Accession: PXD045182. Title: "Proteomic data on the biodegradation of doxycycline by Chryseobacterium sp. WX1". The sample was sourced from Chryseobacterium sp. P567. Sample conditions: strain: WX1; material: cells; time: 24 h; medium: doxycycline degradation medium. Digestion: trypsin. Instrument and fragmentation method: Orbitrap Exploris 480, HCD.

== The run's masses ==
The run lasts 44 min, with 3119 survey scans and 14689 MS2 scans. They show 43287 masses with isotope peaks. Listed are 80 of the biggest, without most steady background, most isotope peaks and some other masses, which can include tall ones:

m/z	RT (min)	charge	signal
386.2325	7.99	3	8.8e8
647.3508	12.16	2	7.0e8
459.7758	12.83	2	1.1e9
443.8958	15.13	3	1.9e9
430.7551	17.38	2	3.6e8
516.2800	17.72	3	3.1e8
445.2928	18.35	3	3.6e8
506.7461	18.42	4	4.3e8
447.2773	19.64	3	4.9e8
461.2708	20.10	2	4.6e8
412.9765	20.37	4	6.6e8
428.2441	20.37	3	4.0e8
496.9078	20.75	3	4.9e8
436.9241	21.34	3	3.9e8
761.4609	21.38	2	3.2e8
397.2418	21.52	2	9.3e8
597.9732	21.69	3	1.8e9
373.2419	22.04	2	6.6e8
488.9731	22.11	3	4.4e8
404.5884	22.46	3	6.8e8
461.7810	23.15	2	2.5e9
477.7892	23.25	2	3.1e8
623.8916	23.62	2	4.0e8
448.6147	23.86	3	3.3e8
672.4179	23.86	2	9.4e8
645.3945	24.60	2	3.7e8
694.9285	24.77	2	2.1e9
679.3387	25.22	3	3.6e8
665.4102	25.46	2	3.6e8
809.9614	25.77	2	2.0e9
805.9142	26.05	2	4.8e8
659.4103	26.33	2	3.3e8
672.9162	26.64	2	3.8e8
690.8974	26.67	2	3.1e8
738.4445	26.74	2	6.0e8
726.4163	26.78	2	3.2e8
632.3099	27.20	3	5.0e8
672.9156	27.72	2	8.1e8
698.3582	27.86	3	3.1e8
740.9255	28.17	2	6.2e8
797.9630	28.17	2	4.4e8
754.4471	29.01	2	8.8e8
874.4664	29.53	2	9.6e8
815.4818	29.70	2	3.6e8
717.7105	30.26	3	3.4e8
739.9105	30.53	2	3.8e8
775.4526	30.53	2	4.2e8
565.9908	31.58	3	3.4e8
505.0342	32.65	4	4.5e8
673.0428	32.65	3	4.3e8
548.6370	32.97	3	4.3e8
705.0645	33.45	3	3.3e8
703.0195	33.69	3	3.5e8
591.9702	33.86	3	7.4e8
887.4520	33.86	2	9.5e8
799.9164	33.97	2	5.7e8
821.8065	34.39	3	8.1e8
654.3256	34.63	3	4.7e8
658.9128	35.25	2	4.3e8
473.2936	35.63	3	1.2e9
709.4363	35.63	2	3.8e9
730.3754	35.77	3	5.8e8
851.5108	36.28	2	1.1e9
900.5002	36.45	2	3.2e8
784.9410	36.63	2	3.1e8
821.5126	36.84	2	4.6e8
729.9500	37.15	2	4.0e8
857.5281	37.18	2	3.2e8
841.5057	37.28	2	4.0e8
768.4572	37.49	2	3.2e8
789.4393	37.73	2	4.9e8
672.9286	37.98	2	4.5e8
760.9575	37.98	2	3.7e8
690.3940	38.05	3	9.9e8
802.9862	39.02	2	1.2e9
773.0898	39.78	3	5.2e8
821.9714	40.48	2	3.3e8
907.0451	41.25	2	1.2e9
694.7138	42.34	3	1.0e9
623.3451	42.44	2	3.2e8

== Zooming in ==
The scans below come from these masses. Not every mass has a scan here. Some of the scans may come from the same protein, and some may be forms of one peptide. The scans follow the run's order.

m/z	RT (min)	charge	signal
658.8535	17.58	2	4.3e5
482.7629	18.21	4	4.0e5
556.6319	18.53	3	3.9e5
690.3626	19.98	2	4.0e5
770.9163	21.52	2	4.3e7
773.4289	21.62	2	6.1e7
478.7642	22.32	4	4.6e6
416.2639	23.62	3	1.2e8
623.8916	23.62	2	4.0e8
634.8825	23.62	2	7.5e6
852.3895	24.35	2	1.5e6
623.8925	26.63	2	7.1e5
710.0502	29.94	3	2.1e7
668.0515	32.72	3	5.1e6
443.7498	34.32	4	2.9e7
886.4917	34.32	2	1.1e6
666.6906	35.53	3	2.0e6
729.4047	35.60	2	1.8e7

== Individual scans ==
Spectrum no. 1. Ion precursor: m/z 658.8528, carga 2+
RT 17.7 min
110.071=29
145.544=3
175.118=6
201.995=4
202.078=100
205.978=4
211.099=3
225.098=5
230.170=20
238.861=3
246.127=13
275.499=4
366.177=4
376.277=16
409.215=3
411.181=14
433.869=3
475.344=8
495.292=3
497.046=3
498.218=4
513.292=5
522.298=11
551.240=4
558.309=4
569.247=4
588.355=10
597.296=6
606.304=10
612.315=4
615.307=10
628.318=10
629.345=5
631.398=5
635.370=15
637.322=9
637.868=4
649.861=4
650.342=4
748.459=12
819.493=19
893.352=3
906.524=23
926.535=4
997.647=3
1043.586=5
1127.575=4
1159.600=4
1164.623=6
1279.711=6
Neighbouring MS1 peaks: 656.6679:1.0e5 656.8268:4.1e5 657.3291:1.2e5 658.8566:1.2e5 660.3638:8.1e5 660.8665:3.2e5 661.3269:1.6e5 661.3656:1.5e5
Sequence: C(cam)IHSAIC(cam)VK(tmt)
P(correct): 0.99
Alternatives: nothing close
Source protein: (4Fe-4S)-binding protein (EU348_15310, A0A411DQ67, Chryseobacterium indologenes)
Matched peaks: [(376.28, "y1"), (475.34, "y2"), (635.37, "y3"), (748.46, "y4"), (819.49, "y5"), (906.52, "y6"), (1043.59, "y7"), (522.30, "y7^2+"), (411.18, "b3"), (498.22, "b4"), (569.25, "b5"), (513.29, "y7-H2O^2+"), (551.24, "b5-H2O"), (246.13, "a2"), (650.34, "parent-NH3^2+"), (225.10, "internal HS"), (110.07, "imm H"), (230.17, "whole tag")]

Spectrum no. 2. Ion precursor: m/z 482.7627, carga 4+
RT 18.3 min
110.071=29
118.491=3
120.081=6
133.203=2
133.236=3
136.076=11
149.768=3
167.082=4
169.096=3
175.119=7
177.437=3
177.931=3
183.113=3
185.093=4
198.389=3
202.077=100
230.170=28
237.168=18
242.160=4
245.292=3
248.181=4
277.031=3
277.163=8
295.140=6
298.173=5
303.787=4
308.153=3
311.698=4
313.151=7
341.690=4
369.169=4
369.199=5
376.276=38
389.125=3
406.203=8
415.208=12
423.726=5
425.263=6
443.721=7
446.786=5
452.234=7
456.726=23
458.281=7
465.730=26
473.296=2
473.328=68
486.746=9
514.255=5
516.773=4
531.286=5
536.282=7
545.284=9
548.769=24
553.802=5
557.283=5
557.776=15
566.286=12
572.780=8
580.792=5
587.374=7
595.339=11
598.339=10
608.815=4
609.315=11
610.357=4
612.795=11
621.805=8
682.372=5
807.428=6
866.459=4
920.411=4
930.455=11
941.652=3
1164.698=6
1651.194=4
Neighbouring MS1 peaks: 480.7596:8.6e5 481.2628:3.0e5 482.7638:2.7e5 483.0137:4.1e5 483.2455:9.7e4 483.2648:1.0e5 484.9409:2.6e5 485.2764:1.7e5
Sequence: (tmt)-IDHSM(ox)TPSQVNPK(tmt)
P(correct): 0.99
Alternatives: nothing close
Source protein: Type 1 glutamine amidotransferase domain-containing protein (EU348_15610, A0A411DU44, Chryseobacterium indologenes)
Matched peaks: [(376.28, "y1"), (473.33, "y2"), (237.17, "y2^2+"), (587.37, "y3"), (458.28, "b2"), (595.34, "b3"), (298.17, "b3^2+"), (682.37, "b4"), (341.69, "b4^2+"), (415.21, "b5^2+"), (930.46, "b6"), (465.73, "b6^2+"), (514.26, "b7^2+"), (557.78, "b8^2+"), (621.81, "b9^2+"), (406.20, "b5-H2O^2+"), (866.46, "b6-CH4SO"), (456.73, "b6-H2O^2+"), (548.77, "b8-H2O^2+"), (612.80, "b9-H2O^2+"), (167.08, "internal PS-H2O"), (185.09, "internal PS"), (295.14, "internal PSQ-H2O"), (313.15, "internal PSQ"), (110.07, "imm H"), (230.17, "whole tag")]

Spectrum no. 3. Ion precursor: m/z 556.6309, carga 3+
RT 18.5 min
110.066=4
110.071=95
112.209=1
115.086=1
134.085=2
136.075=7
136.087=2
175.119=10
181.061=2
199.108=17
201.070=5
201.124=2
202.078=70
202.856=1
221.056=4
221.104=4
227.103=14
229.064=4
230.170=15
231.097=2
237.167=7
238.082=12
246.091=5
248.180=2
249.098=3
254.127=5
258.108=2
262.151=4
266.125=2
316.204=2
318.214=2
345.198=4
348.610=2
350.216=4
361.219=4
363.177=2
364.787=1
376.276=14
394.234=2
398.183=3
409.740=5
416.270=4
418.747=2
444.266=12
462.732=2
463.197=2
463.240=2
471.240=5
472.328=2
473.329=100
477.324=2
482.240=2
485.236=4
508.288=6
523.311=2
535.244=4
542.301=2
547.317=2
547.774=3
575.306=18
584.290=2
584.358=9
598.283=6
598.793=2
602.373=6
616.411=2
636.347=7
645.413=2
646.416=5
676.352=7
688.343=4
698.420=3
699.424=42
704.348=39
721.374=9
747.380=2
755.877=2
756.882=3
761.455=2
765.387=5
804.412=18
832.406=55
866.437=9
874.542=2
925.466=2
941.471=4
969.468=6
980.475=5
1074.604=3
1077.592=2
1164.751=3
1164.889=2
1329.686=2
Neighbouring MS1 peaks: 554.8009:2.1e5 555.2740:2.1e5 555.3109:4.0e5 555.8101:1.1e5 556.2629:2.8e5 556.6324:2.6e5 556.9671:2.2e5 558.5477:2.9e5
Sequence: (tmt)-DVMEQHPEPK(tmt)
P(correct): 0.99
Alternatives: nothing close
Source protein: Transcriptional regulator (EU348_21600, A0A411DT96, Chryseobacterium indologenes)
Matched peaks: [(376.28, "y1"), (473.33, "y2"), (237.17, "y2^2+"), (602.37, "y3"), (699.42, "y4"), (350.22, "y4^2+"), (418.75, "y5^2+"), (345.20, "b1"), (444.27, "b2"), (575.31, "b3"), (704.35, "b4"), (832.41, "b5"), (969.47, "b6"), (485.24, "b6^2+"), (598.28, "b8^2+"), (584.36, "y3-H2O"), (409.74, "y5-H2O^2+"), (416.27, "a2"), (547.32, "a3"), (676.35, "a4"), (804.41, "a5"), (941.47, "a6"), (199.11, "internal PE-CO"), (227.10, "internal PE"), (258.11, "internal EQ"), (266.13, "internal QH"), (363.18, "internal QHP"), (110.07, "imm H"), (230.17, "whole tag")]

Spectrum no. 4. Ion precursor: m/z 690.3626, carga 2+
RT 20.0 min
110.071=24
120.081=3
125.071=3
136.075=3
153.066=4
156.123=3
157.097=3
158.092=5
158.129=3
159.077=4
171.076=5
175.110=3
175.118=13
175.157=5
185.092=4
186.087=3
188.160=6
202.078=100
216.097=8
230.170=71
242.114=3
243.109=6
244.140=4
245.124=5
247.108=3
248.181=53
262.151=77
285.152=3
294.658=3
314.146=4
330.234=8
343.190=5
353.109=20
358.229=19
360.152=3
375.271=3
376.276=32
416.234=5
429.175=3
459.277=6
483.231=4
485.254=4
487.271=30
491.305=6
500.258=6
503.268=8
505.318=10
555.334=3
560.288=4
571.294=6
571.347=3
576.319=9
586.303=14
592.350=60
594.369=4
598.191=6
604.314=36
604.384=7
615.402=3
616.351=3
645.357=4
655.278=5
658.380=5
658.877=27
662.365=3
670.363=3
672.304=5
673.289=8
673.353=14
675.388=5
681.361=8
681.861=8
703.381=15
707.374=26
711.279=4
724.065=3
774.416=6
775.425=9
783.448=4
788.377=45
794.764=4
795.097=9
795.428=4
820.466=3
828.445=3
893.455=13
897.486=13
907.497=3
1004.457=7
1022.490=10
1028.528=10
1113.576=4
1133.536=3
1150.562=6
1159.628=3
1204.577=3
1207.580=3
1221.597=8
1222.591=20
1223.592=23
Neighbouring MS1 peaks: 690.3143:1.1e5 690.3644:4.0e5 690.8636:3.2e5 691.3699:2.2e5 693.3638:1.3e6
Sequence: (tmt)-QEWN(deam)SEK(tmt)
P(correct): 0.99
Alternatives: nothing close
Source protein: Cytochrome c oxidase accessory protein CcoG (ccoG, A0AAD0YWJ2, Chryseobacterium indologenes)
Matched peaks: [(376.28, "y1"), (505.32, "y2"), (592.35, "y3"), (707.37, "y4"), (893.46, "y5"), (1022.49, "y6"), (358.23, "b1"), (487.27, "b2"), (673.35, "b3"), (788.38, "b4"), (1004.46, "b6"), (330.23, "a1"), (459.28, "a2"), (645.36, "a3"), (681.36, "parent-H2O^2+"), (230.17, "whole tag"), (681.86, "parent-H2O^2+ M+1")]

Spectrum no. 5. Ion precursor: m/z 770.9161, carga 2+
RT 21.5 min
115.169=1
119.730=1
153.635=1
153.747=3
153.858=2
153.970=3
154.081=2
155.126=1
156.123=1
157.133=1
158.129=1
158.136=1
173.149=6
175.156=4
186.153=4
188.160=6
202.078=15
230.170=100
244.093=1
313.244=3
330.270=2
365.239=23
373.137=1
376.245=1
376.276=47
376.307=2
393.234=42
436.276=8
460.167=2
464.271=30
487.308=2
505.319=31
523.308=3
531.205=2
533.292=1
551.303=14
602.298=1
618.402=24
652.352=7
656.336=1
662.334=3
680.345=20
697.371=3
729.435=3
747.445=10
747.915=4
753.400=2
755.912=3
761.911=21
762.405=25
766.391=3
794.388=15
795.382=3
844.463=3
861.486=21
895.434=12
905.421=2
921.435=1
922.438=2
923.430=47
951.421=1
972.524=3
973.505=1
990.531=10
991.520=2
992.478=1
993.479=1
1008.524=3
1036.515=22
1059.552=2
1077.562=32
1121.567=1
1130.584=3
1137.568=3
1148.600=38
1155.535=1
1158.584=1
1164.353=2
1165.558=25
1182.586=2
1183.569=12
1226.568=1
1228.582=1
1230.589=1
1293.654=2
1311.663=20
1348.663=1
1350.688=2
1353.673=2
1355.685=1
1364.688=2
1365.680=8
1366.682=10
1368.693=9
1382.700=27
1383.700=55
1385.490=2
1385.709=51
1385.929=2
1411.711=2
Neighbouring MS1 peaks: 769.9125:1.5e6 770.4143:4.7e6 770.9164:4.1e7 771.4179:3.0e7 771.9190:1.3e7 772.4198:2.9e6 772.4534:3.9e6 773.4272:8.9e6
Sequence: (tmt)-YASENEIEK(tmt)
P(correct): 0.99
Alternatives: nothing close
Source protein: Cytochrome c oxidase accessory protein CcoG (ccoG, A0AAD0YWJ2, Chryseobacterium indologenes)
Matched peaks: [(376.28, "y1"), (505.32, "y2"), (618.40, "y3"), (747.45, "y4"), (861.49, "y5"), (990.53, "y6"), (1077.56, "y7"), (1148.60, "y8"), (393.23, "b1"), (464.27, "b2"), (551.30, "b3"), (680.35, "b4"), (794.39, "b5"), (923.43, "b6"), (1036.52, "b7"), (1165.56, "b8"), (487.31, "y2-H2O"), (729.44, "y4-H2O"), (844.46, "y5-NH3"), (972.52, "y6-H2O"), (973.51, "y6-NH3"), (1059.55, "y7-H2O"), (1130.58, "y8-H2O"), (533.29, "b3-H2O"), (662.33, "b4-H2O"), (905.42, "b6-H2O"), (365.24, "a1"), (436.28, "a2"), (523.31, "a3"), (652.35, "a4"), (766.39, "a5"), (895.43, "a6"), (1008.52, "a7"), (1137.57, "a8"), (761.91, "parent-H2O^2+"), (762.41, "parent-NH3^2+"), (244.09, "internal EN"), (373.14, "internal ENE"), (460.17, "internal SENE"), (230.17, "whole tag")]

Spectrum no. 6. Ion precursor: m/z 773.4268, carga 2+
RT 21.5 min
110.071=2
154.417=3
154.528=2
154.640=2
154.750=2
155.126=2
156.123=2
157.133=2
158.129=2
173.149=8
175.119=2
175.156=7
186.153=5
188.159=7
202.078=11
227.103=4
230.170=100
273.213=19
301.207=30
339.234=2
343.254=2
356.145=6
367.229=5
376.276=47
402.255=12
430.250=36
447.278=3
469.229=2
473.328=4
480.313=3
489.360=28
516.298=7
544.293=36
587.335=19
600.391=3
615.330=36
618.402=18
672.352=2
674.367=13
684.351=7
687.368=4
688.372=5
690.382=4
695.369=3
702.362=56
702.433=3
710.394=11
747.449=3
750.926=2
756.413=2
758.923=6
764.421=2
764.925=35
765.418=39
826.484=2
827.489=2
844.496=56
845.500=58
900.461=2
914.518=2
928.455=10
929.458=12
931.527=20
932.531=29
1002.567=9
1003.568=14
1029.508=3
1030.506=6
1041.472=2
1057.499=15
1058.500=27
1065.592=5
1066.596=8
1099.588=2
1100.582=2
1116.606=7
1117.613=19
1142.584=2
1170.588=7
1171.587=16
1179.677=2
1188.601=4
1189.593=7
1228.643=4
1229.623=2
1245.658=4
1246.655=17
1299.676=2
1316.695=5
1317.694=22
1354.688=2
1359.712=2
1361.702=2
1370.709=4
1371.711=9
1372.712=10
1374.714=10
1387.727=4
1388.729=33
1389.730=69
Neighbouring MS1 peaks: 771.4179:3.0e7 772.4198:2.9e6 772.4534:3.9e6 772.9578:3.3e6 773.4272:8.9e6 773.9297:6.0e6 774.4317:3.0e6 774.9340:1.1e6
Sequence: (tmt)-AENASPEELK(tmt)
P(correct): 0.99
Alternatives: nothing close
Source protein: (4Fe-4S)-binding protein (EU348_15310, A0A411DQ67, Chryseobacterium indologenes)
Matched peaks: [(376.28, "y1"), (489.36, "y2"), (618.40, "y3"), (747.45, "y4"), (844.50, "y5"), (931.53, "y6"), (1002.57, "y7"), (1116.61, "y8"), (1245.66, "y9"), (301.21, "b1"), (430.25, "b2"), (544.29, "b3"), (615.33, "b4"), (702.36, "b5"), (928.46, "b7"), (1057.50, "b8"), (1170.59, "b9"), (600.39, "y3-H2O"), (826.48, "y5-H2O"), (1099.59, "y8-NH3"), (684.35, "b5-H2O"), (273.21, "a1"), (402.26, "a2"), (516.30, "a3"), (587.34, "a4"), (674.37, "a5"), (900.46, "a7"), (1029.51, "a8"), (1142.58, "a9"), (764.42, "parent-H2O^2+"), (227.10, "internal PE"), (356.15, "internal PEE"), (469.23, "internal PEEL"), (230.17, "whole tag"), (845.50, "y5 M+1"), (1100.58, "y8-NH3 M+1")]

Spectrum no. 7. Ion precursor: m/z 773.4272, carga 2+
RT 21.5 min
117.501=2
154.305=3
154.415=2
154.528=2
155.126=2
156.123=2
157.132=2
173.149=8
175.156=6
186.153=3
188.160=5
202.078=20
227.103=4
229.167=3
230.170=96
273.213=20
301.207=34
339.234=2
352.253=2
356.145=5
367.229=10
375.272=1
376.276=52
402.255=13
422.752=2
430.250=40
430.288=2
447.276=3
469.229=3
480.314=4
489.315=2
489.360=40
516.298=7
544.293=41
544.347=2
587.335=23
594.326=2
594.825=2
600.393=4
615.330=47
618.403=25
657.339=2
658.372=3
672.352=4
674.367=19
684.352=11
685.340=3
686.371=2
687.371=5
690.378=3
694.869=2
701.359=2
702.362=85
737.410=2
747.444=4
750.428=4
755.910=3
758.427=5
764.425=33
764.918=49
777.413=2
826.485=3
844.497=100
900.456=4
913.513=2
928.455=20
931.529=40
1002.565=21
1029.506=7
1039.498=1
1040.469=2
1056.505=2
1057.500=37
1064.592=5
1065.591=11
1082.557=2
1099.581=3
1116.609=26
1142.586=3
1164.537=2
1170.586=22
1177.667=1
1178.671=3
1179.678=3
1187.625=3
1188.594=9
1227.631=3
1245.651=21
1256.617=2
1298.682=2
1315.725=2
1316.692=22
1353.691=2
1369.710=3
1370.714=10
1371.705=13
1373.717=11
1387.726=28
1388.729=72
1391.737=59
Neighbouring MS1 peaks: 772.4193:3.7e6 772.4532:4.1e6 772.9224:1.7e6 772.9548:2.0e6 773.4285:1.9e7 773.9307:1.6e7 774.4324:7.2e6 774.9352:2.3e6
The same precursor as scan 6 and at about the same time. Recurring here: that scan's y2, y3, y4, y5, y6, y7, y8 and y9.
Sequence: (tmt)-AENASPEELK(tmt)
P(correct): 0.99
Alternatives: nothing close
Source protein: (4Fe-4S)-binding protein (EU348_15310, A0A411DQ67, Chryseobacterium indologenes)
Matched peaks: [(376.28, "y1"), (489.36, "y2"), (618.40, "y3"), (747.44, "y4"), (844.50, "y5"), (422.75, "y5^2+"), (931.53, "y6"), (1002.57, "y7"), (1116.61, "y8"), (1245.65, "y9"), (301.21, "b1"), (430.25, "b2"), (544.29, "b3"), (615.33, "b4"), (702.36, "b5"), (928.46, "b7"), (1057.50, "b8"), (1170.59, "b9"), (600.39, "y3-H2O"), (826.49, "y5-H2O"), (913.51, "y6-H2O"), (1099.58, "y8-NH3"), (1227.63, "y9-H2O"), (684.35, "b5-H2O"), (685.34, "b5-NH3"), (1039.50, "b8-H2O"), (1040.47, "b8-NH3"), (273.21, "a1"), (402.26, "a2"), (516.30, "a3"), (587.34, "a4"), (674.37, "a5"), (1029.51, "a8"), (1142.59, "a9"), (764.43, "parent-H2O^2+"), (764.92, "parent-NH3^2+"), (227.10, "internal PE"), (356.15, "internal PEE"), (469.23, "internal PEEL"), (230.17, "whole tag")]

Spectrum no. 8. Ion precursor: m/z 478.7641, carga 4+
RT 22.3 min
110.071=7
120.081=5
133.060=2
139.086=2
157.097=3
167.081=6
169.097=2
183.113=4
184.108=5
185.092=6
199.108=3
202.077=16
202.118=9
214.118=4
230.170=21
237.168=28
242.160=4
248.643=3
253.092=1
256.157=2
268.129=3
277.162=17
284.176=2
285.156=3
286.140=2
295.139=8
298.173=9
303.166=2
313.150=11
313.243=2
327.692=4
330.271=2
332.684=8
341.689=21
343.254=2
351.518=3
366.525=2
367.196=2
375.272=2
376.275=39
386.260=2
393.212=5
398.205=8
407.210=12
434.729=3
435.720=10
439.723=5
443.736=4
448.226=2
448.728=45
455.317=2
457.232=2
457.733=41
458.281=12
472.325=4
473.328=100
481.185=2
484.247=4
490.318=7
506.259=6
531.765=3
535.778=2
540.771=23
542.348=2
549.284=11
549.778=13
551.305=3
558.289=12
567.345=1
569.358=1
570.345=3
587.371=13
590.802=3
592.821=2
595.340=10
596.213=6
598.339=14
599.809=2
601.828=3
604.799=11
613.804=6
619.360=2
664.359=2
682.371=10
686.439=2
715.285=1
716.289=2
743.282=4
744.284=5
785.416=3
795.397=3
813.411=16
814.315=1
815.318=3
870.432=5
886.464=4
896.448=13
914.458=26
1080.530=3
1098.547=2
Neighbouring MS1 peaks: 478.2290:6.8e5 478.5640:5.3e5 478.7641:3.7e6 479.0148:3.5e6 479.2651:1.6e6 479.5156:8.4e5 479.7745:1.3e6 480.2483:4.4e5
Relative to scan 2, this peptide measures about 15.99 Da lighter. Shared peaks include scan 2's b3, b3^2+, b4, b4^2+, y1, y2, y2^2+ and y3. Shifted by that mass, divided by the ion's charge: scan 2's b5^2+ to 407.21, b6 to 914.46, b6^2+ to 457.73, b7^2+ to 506.26, b8^2+ to 549.78.
Sequence: (tmt)-IDHSMTPSQVNPK(tmt)
P(correct): 0.99
Alternatives: nothing close
Source protein: Type 1 glutamine amidotransferase domain-containing protein (EU348_15610, A0A411DU44, Chryseobacterium indologenes)
Matched peaks: [(376.28, "y1"), (473.33, "y2"), (237.17, "y2^2+"), (587.37, "y3"), (686.44, "y4"), (343.25, "b1"), (458.28, "b2"), (595.34, "b3"), (298.17, "b3^2+"), (682.37, "b4"), (341.69, "b4^2+"), (813.41, "b5"), (407.21, "b5^2+"), (914.46, "b6"), (457.73, "b6^2+"), (506.26, "b7^2+"), (1098.55, "b8"), (549.78, "b8^2+"), (613.80, "b9^2+"), (455.32, "y2-H2O"), (569.36, "y3-H2O"), (570.35, "y3-NH3"), (664.36, "b4-H2O"), (332.68, "b4-H2O^2+"), (795.40, "b5-H2O"), (398.21, "b5-H2O^2+"), (896.45, "b6-H2O"), (448.73, "b6-H2O^2+"), (1080.53, "b8-H2O"), (540.77, "b8-H2O^2+"), (604.80, "b9-H2O^2+"), (567.35, "a3"), (785.42, "a5"), (886.46, "a6"), (157.10, "internal PS-CO"), (167.08, "internal PS-H2O"), (185.09, "internal PS"), (199.11, "internal TP"), (214.12, "internal VN"), (253.09, "internal DH"), (268.13, "internal TPS-H2O"), (286.14, "internal TPS"), (295.14, "internal PSQ-H2O"), (313.15, "internal PSQ"), (110.07, "imm H"), (230.17, "whole tag")]

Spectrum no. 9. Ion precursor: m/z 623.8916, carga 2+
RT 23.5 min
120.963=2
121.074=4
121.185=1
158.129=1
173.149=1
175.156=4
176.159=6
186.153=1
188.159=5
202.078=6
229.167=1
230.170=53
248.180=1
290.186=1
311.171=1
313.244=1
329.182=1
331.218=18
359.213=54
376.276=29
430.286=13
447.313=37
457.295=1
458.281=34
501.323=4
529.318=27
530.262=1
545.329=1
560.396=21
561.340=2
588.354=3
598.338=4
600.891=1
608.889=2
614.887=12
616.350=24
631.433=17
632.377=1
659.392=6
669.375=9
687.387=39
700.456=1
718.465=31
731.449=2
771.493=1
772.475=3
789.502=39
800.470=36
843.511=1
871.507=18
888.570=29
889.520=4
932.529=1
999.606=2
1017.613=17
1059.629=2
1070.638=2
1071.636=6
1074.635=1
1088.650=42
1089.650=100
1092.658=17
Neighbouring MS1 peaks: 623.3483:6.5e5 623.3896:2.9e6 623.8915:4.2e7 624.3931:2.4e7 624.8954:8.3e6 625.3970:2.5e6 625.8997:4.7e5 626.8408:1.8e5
Sequence: (tmt)-EVASAIAK(tmt)
P(correct): 0.99
Alternatives: nothing close
Source protein: Small ribosomal subunit protein uS5 (rpsE, A0A1Z3W7G6, Chryseobacterium indologenes)
Matched peaks: [(376.28, "y1"), (447.31, "y2"), (560.40, "y3"), (631.43, "y4"), (718.47, "y5"), (789.50, "y6"), (888.57, "y7"), (359.21, "b1"), (458.28, "b2"), (529.32, "b3"), (616.35, "b4"), (687.39, "b5"), (800.47, "b6"), (871.51, "b7"), (700.46, "y5-H2O"), (771.49, "y6-H2O"), (772.48, "y6-NH3"), (598.34, "b4-H2O"), (669.38, "b5-H2O"), (331.22, "a1"), (430.29, "a2"), (501.32, "a3"), (588.35, "a4"), (659.39, "a5"), (843.51, "a7"), (614.89, "parent-H2O^2+"), (329.18, "internal VASA"), (230.17, "whole tag")]

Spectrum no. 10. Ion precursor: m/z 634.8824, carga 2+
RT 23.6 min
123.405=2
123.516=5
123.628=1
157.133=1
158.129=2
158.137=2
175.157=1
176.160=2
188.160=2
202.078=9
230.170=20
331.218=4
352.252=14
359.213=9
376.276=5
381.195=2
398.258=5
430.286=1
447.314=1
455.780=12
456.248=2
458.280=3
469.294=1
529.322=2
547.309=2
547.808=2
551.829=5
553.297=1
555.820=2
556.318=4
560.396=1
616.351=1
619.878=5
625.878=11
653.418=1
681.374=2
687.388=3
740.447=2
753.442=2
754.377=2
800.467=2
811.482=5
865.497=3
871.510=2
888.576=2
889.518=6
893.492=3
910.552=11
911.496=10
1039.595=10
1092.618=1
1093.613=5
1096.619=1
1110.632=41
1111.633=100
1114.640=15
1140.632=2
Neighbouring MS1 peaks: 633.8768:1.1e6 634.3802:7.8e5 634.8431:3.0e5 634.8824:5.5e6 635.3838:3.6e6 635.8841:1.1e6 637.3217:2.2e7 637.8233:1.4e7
Sequence: none found

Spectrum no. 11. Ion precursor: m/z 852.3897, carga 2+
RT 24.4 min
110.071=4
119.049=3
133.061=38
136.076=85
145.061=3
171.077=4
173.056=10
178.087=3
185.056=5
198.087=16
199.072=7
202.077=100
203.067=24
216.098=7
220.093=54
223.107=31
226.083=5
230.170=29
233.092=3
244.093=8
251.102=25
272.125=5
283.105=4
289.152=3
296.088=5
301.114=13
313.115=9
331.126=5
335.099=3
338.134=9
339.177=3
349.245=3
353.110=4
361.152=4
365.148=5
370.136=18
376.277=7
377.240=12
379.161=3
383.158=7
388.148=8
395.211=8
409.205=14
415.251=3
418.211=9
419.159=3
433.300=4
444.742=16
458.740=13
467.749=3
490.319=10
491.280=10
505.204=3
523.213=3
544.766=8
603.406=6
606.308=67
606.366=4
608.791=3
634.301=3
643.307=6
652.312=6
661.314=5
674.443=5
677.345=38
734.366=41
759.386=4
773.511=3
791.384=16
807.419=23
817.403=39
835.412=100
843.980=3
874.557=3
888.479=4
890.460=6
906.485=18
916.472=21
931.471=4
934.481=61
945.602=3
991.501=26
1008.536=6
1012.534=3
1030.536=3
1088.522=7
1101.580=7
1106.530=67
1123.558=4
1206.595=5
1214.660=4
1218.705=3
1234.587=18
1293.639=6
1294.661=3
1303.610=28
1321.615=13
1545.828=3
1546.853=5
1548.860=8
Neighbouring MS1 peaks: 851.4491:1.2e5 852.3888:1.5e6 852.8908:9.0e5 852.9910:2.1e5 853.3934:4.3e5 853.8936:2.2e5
Sequence: (tmt)-FNDAGTVGDQSYSN
P(correct): 0.99
Alternatives: nothing close
Source protein: Hemin receptor (EU348_08330, A0A411DLN4, Chryseobacterium indologenes)
Matched peaks: [(133.06, "y1"), (220.09, "y2"), (383.16, "y3"), (377.24, "b1"), (491.28, "b2"), (606.31, "b3"), (677.35, "b4"), (734.37, "b5"), (835.41, "b6"), (934.48, "b7"), (991.50, "b8"), (1106.53, "b9"), (1234.59, "b10"), (1321.62, "b11"), (203.07, "y2-NH3"), (365.15, "y3-H2O"), (817.40, "b6-H2O"), (916.47, "b7-H2O"), (1088.52, "b9-H2O"), (1303.61, "b11-H2O"), (349.25, "a1"), (807.42, "a6"), (906.49, "a7"), (1206.60, "a10"), (145.06, "internal GD-CO"), (173.06, "internal GD"), (198.09, "internal QS-H2O"), (216.10, "internal QS"), (223.11, "internal SY-CO"), (233.09, "internal SY-H2O"), (244.09, "internal DQ"), (251.10, "internal SY"), (272.13, "internal VGD"), (301.11, "internal NDA"), (313.12, "internal DQS-H2O"), (331.13, "internal DQS"), (338.13, "internal SYS"), (361.15, "internal QSY-H2O"), (379.16, "internal QSY"), (388.15, "internal GDQS"), (136.08, "imm Y"), (230.17, "whole tag")]

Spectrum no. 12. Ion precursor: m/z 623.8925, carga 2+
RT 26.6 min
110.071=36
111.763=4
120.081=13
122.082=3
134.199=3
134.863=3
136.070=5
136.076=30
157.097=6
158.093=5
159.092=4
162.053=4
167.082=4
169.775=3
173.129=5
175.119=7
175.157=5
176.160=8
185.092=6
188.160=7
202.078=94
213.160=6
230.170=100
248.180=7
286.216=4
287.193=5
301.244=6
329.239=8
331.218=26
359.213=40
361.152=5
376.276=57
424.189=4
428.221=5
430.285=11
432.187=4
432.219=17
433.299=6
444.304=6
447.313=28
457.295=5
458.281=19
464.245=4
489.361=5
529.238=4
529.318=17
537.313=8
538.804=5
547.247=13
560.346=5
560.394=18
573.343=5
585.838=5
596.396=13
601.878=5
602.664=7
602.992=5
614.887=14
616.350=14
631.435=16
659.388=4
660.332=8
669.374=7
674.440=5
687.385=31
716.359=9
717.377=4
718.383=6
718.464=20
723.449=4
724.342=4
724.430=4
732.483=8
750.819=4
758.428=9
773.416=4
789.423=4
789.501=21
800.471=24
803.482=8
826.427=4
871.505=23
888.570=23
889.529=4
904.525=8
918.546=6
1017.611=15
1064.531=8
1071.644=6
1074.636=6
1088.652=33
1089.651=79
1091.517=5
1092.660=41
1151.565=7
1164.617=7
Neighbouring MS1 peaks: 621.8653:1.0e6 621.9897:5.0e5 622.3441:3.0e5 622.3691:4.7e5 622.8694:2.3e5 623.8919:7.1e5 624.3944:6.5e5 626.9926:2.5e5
Same precursor as scan 9, but 3 min later. The peaks in common include that scan's b7, y1, y2, y3, y4, y5, y6 and y7.
Sequence: (tmt)-EVASAIAK(tmt)
P(correct): 0.99
Alternatives: nothing close
Source protein: Small ribosomal subunit protein uS5 (rpsE, A0A1Z3W7G6, Chryseobacterium indologenes)
Matched peaks: [(376.28, "y1"), (447.31, "y2"), (560.39, "y3"), (631.44, "y4"), (718.46, "y5"), (789.50, "y6"), (888.57, "y7"), (359.21, "b1"), (458.28, "b2"), (529.32, "b3"), (616.35, "b4"), (687.39, "b5"), (800.47, "b6"), (871.51, "b7"), (669.37, "b5-H2O"), (331.22, "a1"), (430.29, "a2"), (659.39, "a5"), (614.89, "parent-H2O^2+"), (230.17, "whole tag")]

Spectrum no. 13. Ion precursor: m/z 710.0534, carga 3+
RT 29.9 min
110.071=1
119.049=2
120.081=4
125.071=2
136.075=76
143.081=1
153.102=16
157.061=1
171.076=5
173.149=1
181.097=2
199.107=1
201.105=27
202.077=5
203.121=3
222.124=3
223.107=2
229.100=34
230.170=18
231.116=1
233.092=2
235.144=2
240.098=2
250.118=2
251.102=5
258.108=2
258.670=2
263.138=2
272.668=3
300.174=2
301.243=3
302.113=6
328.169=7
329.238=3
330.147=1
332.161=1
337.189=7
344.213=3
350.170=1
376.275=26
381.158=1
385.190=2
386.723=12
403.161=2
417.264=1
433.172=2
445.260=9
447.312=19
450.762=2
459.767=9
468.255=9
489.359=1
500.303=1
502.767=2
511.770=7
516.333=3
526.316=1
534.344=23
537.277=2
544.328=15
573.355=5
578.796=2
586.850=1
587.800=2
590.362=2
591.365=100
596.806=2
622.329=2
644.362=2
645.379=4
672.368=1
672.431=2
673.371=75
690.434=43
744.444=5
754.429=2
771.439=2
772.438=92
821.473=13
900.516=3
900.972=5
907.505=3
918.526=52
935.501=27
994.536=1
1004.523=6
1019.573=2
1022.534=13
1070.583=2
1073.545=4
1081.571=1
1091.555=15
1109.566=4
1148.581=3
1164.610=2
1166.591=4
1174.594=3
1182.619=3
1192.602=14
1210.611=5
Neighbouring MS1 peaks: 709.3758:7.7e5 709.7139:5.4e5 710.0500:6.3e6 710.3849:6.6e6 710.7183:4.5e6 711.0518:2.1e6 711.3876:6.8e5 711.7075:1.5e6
Sequence: (tmt)-NTVEVYSSTPMVGSAK(tmt)
P(correct): 0.99
Alternatives: nothing close
Source protein: Hemin receptor (EU348_08330, A0A411DLN4, Chryseobacterium indologenes)
Matched peaks: [(376.28, "y1"), (447.31, "y2"), (534.34, "y3"), (591.37, "y4"), (690.43, "y5"), (821.47, "y6"), (918.53, "y7"), (459.77, "y7^2+"), (1019.57, "y8"), (344.21, "b1"), (445.26, "b2"), (544.33, "b3"), (673.37, "b4"), (772.44, "b5"), (935.50, "b6"), (1022.53, "b7"), (1109.57, "b8"), (1210.61, "b9"), (258.67, "y3-H2O^2+"), (573.36, "y4-H2O"), (900.52, "y7-H2O"), (450.76, "y7-H2O^2+"), (526.32, "b3-H2O"), (754.43, "b5-H2O"), (1004.52, "b7-H2O"), (1091.56, "b8-H2O"), (1192.60, "b9-H2O"), (417.26, "a2"), (516.33, "a3"), (645.38, "a4"), (744.44, "a5"), (907.51, "a6"), (994.54, "a7"), (1081.57, "a8"), (1182.62, "a9"), (181.10, "internal TP-H2O"), (199.11, "internal TP"), (201.11, "internal PM-CO"), (203.12, "internal MV-CO"), (223.11, "internal YS-CO"), (229.10, "internal PM"), (231.12, "internal MV"), (233.09, "internal YS-H2O"), (235.14, "internal VY-CO"), (251.10, "internal YS"), (263.14, "internal VY"), (328.17, "internal PMV"), (330.15, "internal TPM"), (332.16, "internal VYS-H2O"), (350.17, "internal VYS"), (385.19, "internal PMVG"), (136.08, "imm Y"), (230.17, "whole tag")]

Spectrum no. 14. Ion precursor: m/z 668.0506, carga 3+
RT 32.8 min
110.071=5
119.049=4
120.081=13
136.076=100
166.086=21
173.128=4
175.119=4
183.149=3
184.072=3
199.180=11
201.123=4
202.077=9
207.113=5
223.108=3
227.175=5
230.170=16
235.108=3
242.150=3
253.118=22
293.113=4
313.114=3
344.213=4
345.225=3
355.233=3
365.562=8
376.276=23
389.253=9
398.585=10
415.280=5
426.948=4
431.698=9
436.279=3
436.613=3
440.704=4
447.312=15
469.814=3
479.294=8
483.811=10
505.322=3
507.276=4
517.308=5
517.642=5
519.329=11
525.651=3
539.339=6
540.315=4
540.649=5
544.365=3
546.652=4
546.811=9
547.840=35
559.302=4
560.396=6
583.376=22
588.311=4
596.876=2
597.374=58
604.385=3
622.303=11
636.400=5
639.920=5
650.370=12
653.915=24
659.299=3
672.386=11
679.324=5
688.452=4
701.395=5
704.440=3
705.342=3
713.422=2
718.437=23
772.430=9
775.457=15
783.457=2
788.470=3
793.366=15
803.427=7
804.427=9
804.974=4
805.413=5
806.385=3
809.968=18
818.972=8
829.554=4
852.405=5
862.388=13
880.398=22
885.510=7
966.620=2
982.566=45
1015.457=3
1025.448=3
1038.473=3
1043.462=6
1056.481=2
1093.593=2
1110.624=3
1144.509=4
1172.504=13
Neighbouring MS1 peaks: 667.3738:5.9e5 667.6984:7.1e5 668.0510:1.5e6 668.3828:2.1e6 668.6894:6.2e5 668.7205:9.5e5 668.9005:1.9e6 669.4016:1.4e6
Sequence: (tmt)-K(tmt)LEHAGVIENSISF
P(correct): 0.99
Alternatives: nothing close
Source protein: Winged helix-turn-helix transcriptional regulator (EG352_11560, A0A1Z3W576, Chryseobacterium indologenes)
Matched peaks: [(166.09, "y1"), (253.12, "y2"), (829.55, "b3"), (415.28, "b3^2+"), (966.62, "b4"), (483.81, "b4^2+"), (519.33, "b5^2+"), (547.84, "b6^2+"), (597.37, "b7^2+"), (653.92, "b8^2+"), (718.44, "b9^2+"), (775.46, "b10^2+"), (818.97, "b11^2+"), (235.11, "y2-H2O"), (809.97, "b11-H2O^2+"), (110.07, "imm H"), (120.08, "imm F"), (230.17, "whole tag")]

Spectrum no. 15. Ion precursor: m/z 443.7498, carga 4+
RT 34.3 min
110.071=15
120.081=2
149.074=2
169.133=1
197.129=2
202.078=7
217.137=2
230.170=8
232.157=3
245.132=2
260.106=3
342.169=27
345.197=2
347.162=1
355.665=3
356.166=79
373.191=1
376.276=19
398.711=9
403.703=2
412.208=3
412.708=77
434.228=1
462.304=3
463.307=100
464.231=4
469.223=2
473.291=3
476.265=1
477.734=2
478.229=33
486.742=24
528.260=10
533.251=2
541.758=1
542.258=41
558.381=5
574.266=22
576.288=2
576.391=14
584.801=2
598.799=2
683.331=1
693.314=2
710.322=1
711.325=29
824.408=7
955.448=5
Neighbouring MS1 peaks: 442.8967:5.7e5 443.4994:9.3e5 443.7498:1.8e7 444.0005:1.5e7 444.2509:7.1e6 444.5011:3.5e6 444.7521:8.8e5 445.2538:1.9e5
Sequence: (tmt)-DNDHLMQILSK(tmt)
P(correct): 0.99
Alternatives: nothing close
Source protein: Winged helix-turn-helix transcriptional regulator (EG352_11560, A0A1Z3W576, Chryseobacterium indologenes)
Matched peaks: [(376.28, "y1"), (463.31, "y2"), (232.16, "y2^2+"), (576.39, "y3"), (345.20, "b1"), (574.27, "b3"), (711.33, "b4"), (356.17, "b4^2+"), (824.41, "b5"), (412.71, "b5^2+"), (955.45, "b6"), (478.23, "b6^2+"), (542.26, "b7^2+"), (598.80, "b8^2+"), (558.38, "y3-H2O"), (693.31, "b4-H2O"), (347.16, "b4-H2O^2+"), (403.70, "b5-H2O^2+"), (469.22, "b6-H2O^2+"), (533.25, "b7-H2O^2+"), (683.33, "a4"), (217.14, "internal LM-CO"), (245.13, "internal LM"), (260.11, "internal MQ"), (373.19, "internal LMQ"), (110.07, "imm H"), (230.17, "whole tag")]

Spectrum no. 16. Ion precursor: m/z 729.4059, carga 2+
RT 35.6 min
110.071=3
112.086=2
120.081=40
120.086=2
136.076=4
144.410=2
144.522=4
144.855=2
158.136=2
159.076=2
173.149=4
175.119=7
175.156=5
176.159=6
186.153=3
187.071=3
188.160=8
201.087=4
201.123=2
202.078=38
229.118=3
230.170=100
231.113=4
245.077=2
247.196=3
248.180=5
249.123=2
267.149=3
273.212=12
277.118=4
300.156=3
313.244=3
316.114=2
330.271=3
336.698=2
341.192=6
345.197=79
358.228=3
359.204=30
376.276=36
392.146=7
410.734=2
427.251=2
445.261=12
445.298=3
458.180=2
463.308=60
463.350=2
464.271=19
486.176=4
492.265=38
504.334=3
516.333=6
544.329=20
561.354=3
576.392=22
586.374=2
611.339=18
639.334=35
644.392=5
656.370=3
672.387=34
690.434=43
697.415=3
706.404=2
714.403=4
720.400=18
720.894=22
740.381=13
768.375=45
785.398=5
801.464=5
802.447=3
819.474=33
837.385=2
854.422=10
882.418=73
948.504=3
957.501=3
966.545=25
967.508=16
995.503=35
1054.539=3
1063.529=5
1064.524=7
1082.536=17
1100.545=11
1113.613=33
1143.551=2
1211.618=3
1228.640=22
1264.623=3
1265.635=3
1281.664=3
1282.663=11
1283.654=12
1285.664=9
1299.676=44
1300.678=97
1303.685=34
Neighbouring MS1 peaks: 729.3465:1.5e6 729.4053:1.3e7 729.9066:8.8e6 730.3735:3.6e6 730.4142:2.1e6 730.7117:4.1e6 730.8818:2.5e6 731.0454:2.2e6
Sequence: (tmt)-DFFENISK(tmt)
P(correct): 0.99
Alternatives: nothing close
Source protein: S-adenosyl-l-methionine hydroxide adenosyltransferase (EG352_04375, A0AAD0YTE5, Chryseobacterium indologenes)
Matched peaks: [(376.28, "y1"), (463.31, "y2"), (576.39, "y3"), (690.43, "y4"), (819.47, "y5"), (966.55, "y6"), (1113.61, "y7"), (345.20, "b1"), (492.27, "b2"), (639.33, "b3"), (768.38, "b4"), (882.42, "b5"), (995.50, "b6"), (1082.54, "b7"), (445.30, "y2-H2O"), (801.46, "y5-H2O"), (802.45, "y5-NH3"), (1064.52, "b7-H2O"), (464.27, "a2"), (611.34, "a3"), (740.38, "a4"), (854.42, "a5"), (967.51, "a6"), (1054.54, "a7"), (720.40, "parent-H2O^2+"), (720.89, "parent-NH3^2+"), (201.12, "internal IS"), (249.12, "internal FE-CO"), (277.12, "internal FE"), (120.08, "imm F"), (230.17, "whole tag")]

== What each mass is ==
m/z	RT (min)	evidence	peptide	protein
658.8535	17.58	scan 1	C(cam)IHSAIC(cam)VK(tmt)	(4Fe-4S)-binding protein (A0A411DQ67)
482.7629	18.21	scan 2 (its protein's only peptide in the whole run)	(tmt)-IDHSM(ox)TPSQVNPK(tmt)	Type 1 glutamine amidotransferase domain-containing protein (A0A411DU44) (rests on one peptide)
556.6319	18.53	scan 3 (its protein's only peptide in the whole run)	(tmt)-DVMEQHPEPK(tmt)	Transcriptional regulator (A0A411DT96) (rests on one peptide)
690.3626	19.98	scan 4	(tmt)-QEWN(deam)SEK(tmt)	ccoG
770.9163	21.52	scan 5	(tmt)-YASENEIEK(tmt)	ccoG
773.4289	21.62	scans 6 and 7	(tmt)-AENASPEELK(tmt)	(4Fe-4S)-binding protein (A0A411DQ67)
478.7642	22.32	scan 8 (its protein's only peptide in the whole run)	(tmt)-IDHSMTPSQVNPK(tmt)	Type 1 glutamine amidotransferase domain-containing protein (A0A411DU44) (rests on one peptide)
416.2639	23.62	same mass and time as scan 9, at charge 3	(tmt)-EVASAIAK(tmt)	rpsE
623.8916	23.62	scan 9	(tmt)-EVASAIAK(tmt)	rpsE
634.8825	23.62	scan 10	unassigned	-
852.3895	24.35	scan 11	(tmt)-FNDAGTVGDQSYSN	Hemin receptor (A0A411DLN4)
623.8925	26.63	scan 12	(tmt)-EVASAIAK(tmt)	rpsE
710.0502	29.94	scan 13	(tmt)-NTVEVYSSTPMVGSAK(tmt)	Hemin receptor (A0A411DLN4)
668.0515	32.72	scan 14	(tmt)-K(tmt)LEHAGVIENSISF	Winged helix-turn-helix transcriptional regulator (A0A1Z3W576)
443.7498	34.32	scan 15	(tmt)-DNDHLMQILSK(tmt)	Winged helix-turn-helix transcriptional regulator (A0A1Z3W576)
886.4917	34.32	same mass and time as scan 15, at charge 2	(tmt)-DNDHLMQILSK(tmt)	Winged helix-turn-helix transcriptional regulator (A0A1Z3W576)
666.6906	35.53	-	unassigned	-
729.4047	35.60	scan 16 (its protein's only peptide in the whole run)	(tmt)-DFFENISK(tmt)	S-adenosyl-l-methionine hydroxide adenosyltransferase (A0AAD0YTE5) (rests on one peptide)

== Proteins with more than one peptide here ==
- Scans 1, 6 and 7: 2 peptides of (4Fe-4S)-binding protein (EU348_15310, A0A411DQ67, Chryseobacterium indologenes). These scans cover residues 20-28 and 44-53 of its 72 residues.
- Scans 4 and 5: 2 peptides of Cytochrome c oxidase accessory protein CcoG (ccoG, A0AAD0YWJ2, Chryseobacterium indologenes). These scans cover residues 157-163 and 330-338 of its 484 residues.
- Scans 11 and 13: 2 peptides of Hemin receptor (EU348_08330, A0A411DLN4, Chryseobacterium indologenes). These scans cover residues 27-42 and 374-387 of its 469 residues.
- Scans 14 and 15: 2 peptides of Winged helix-turn-helix transcriptional regulator (EG352_11560, A0A1Z3W576, Chryseobacterium indologenes). These scans cover residues 50-63 and 120-130 of its 156 residues.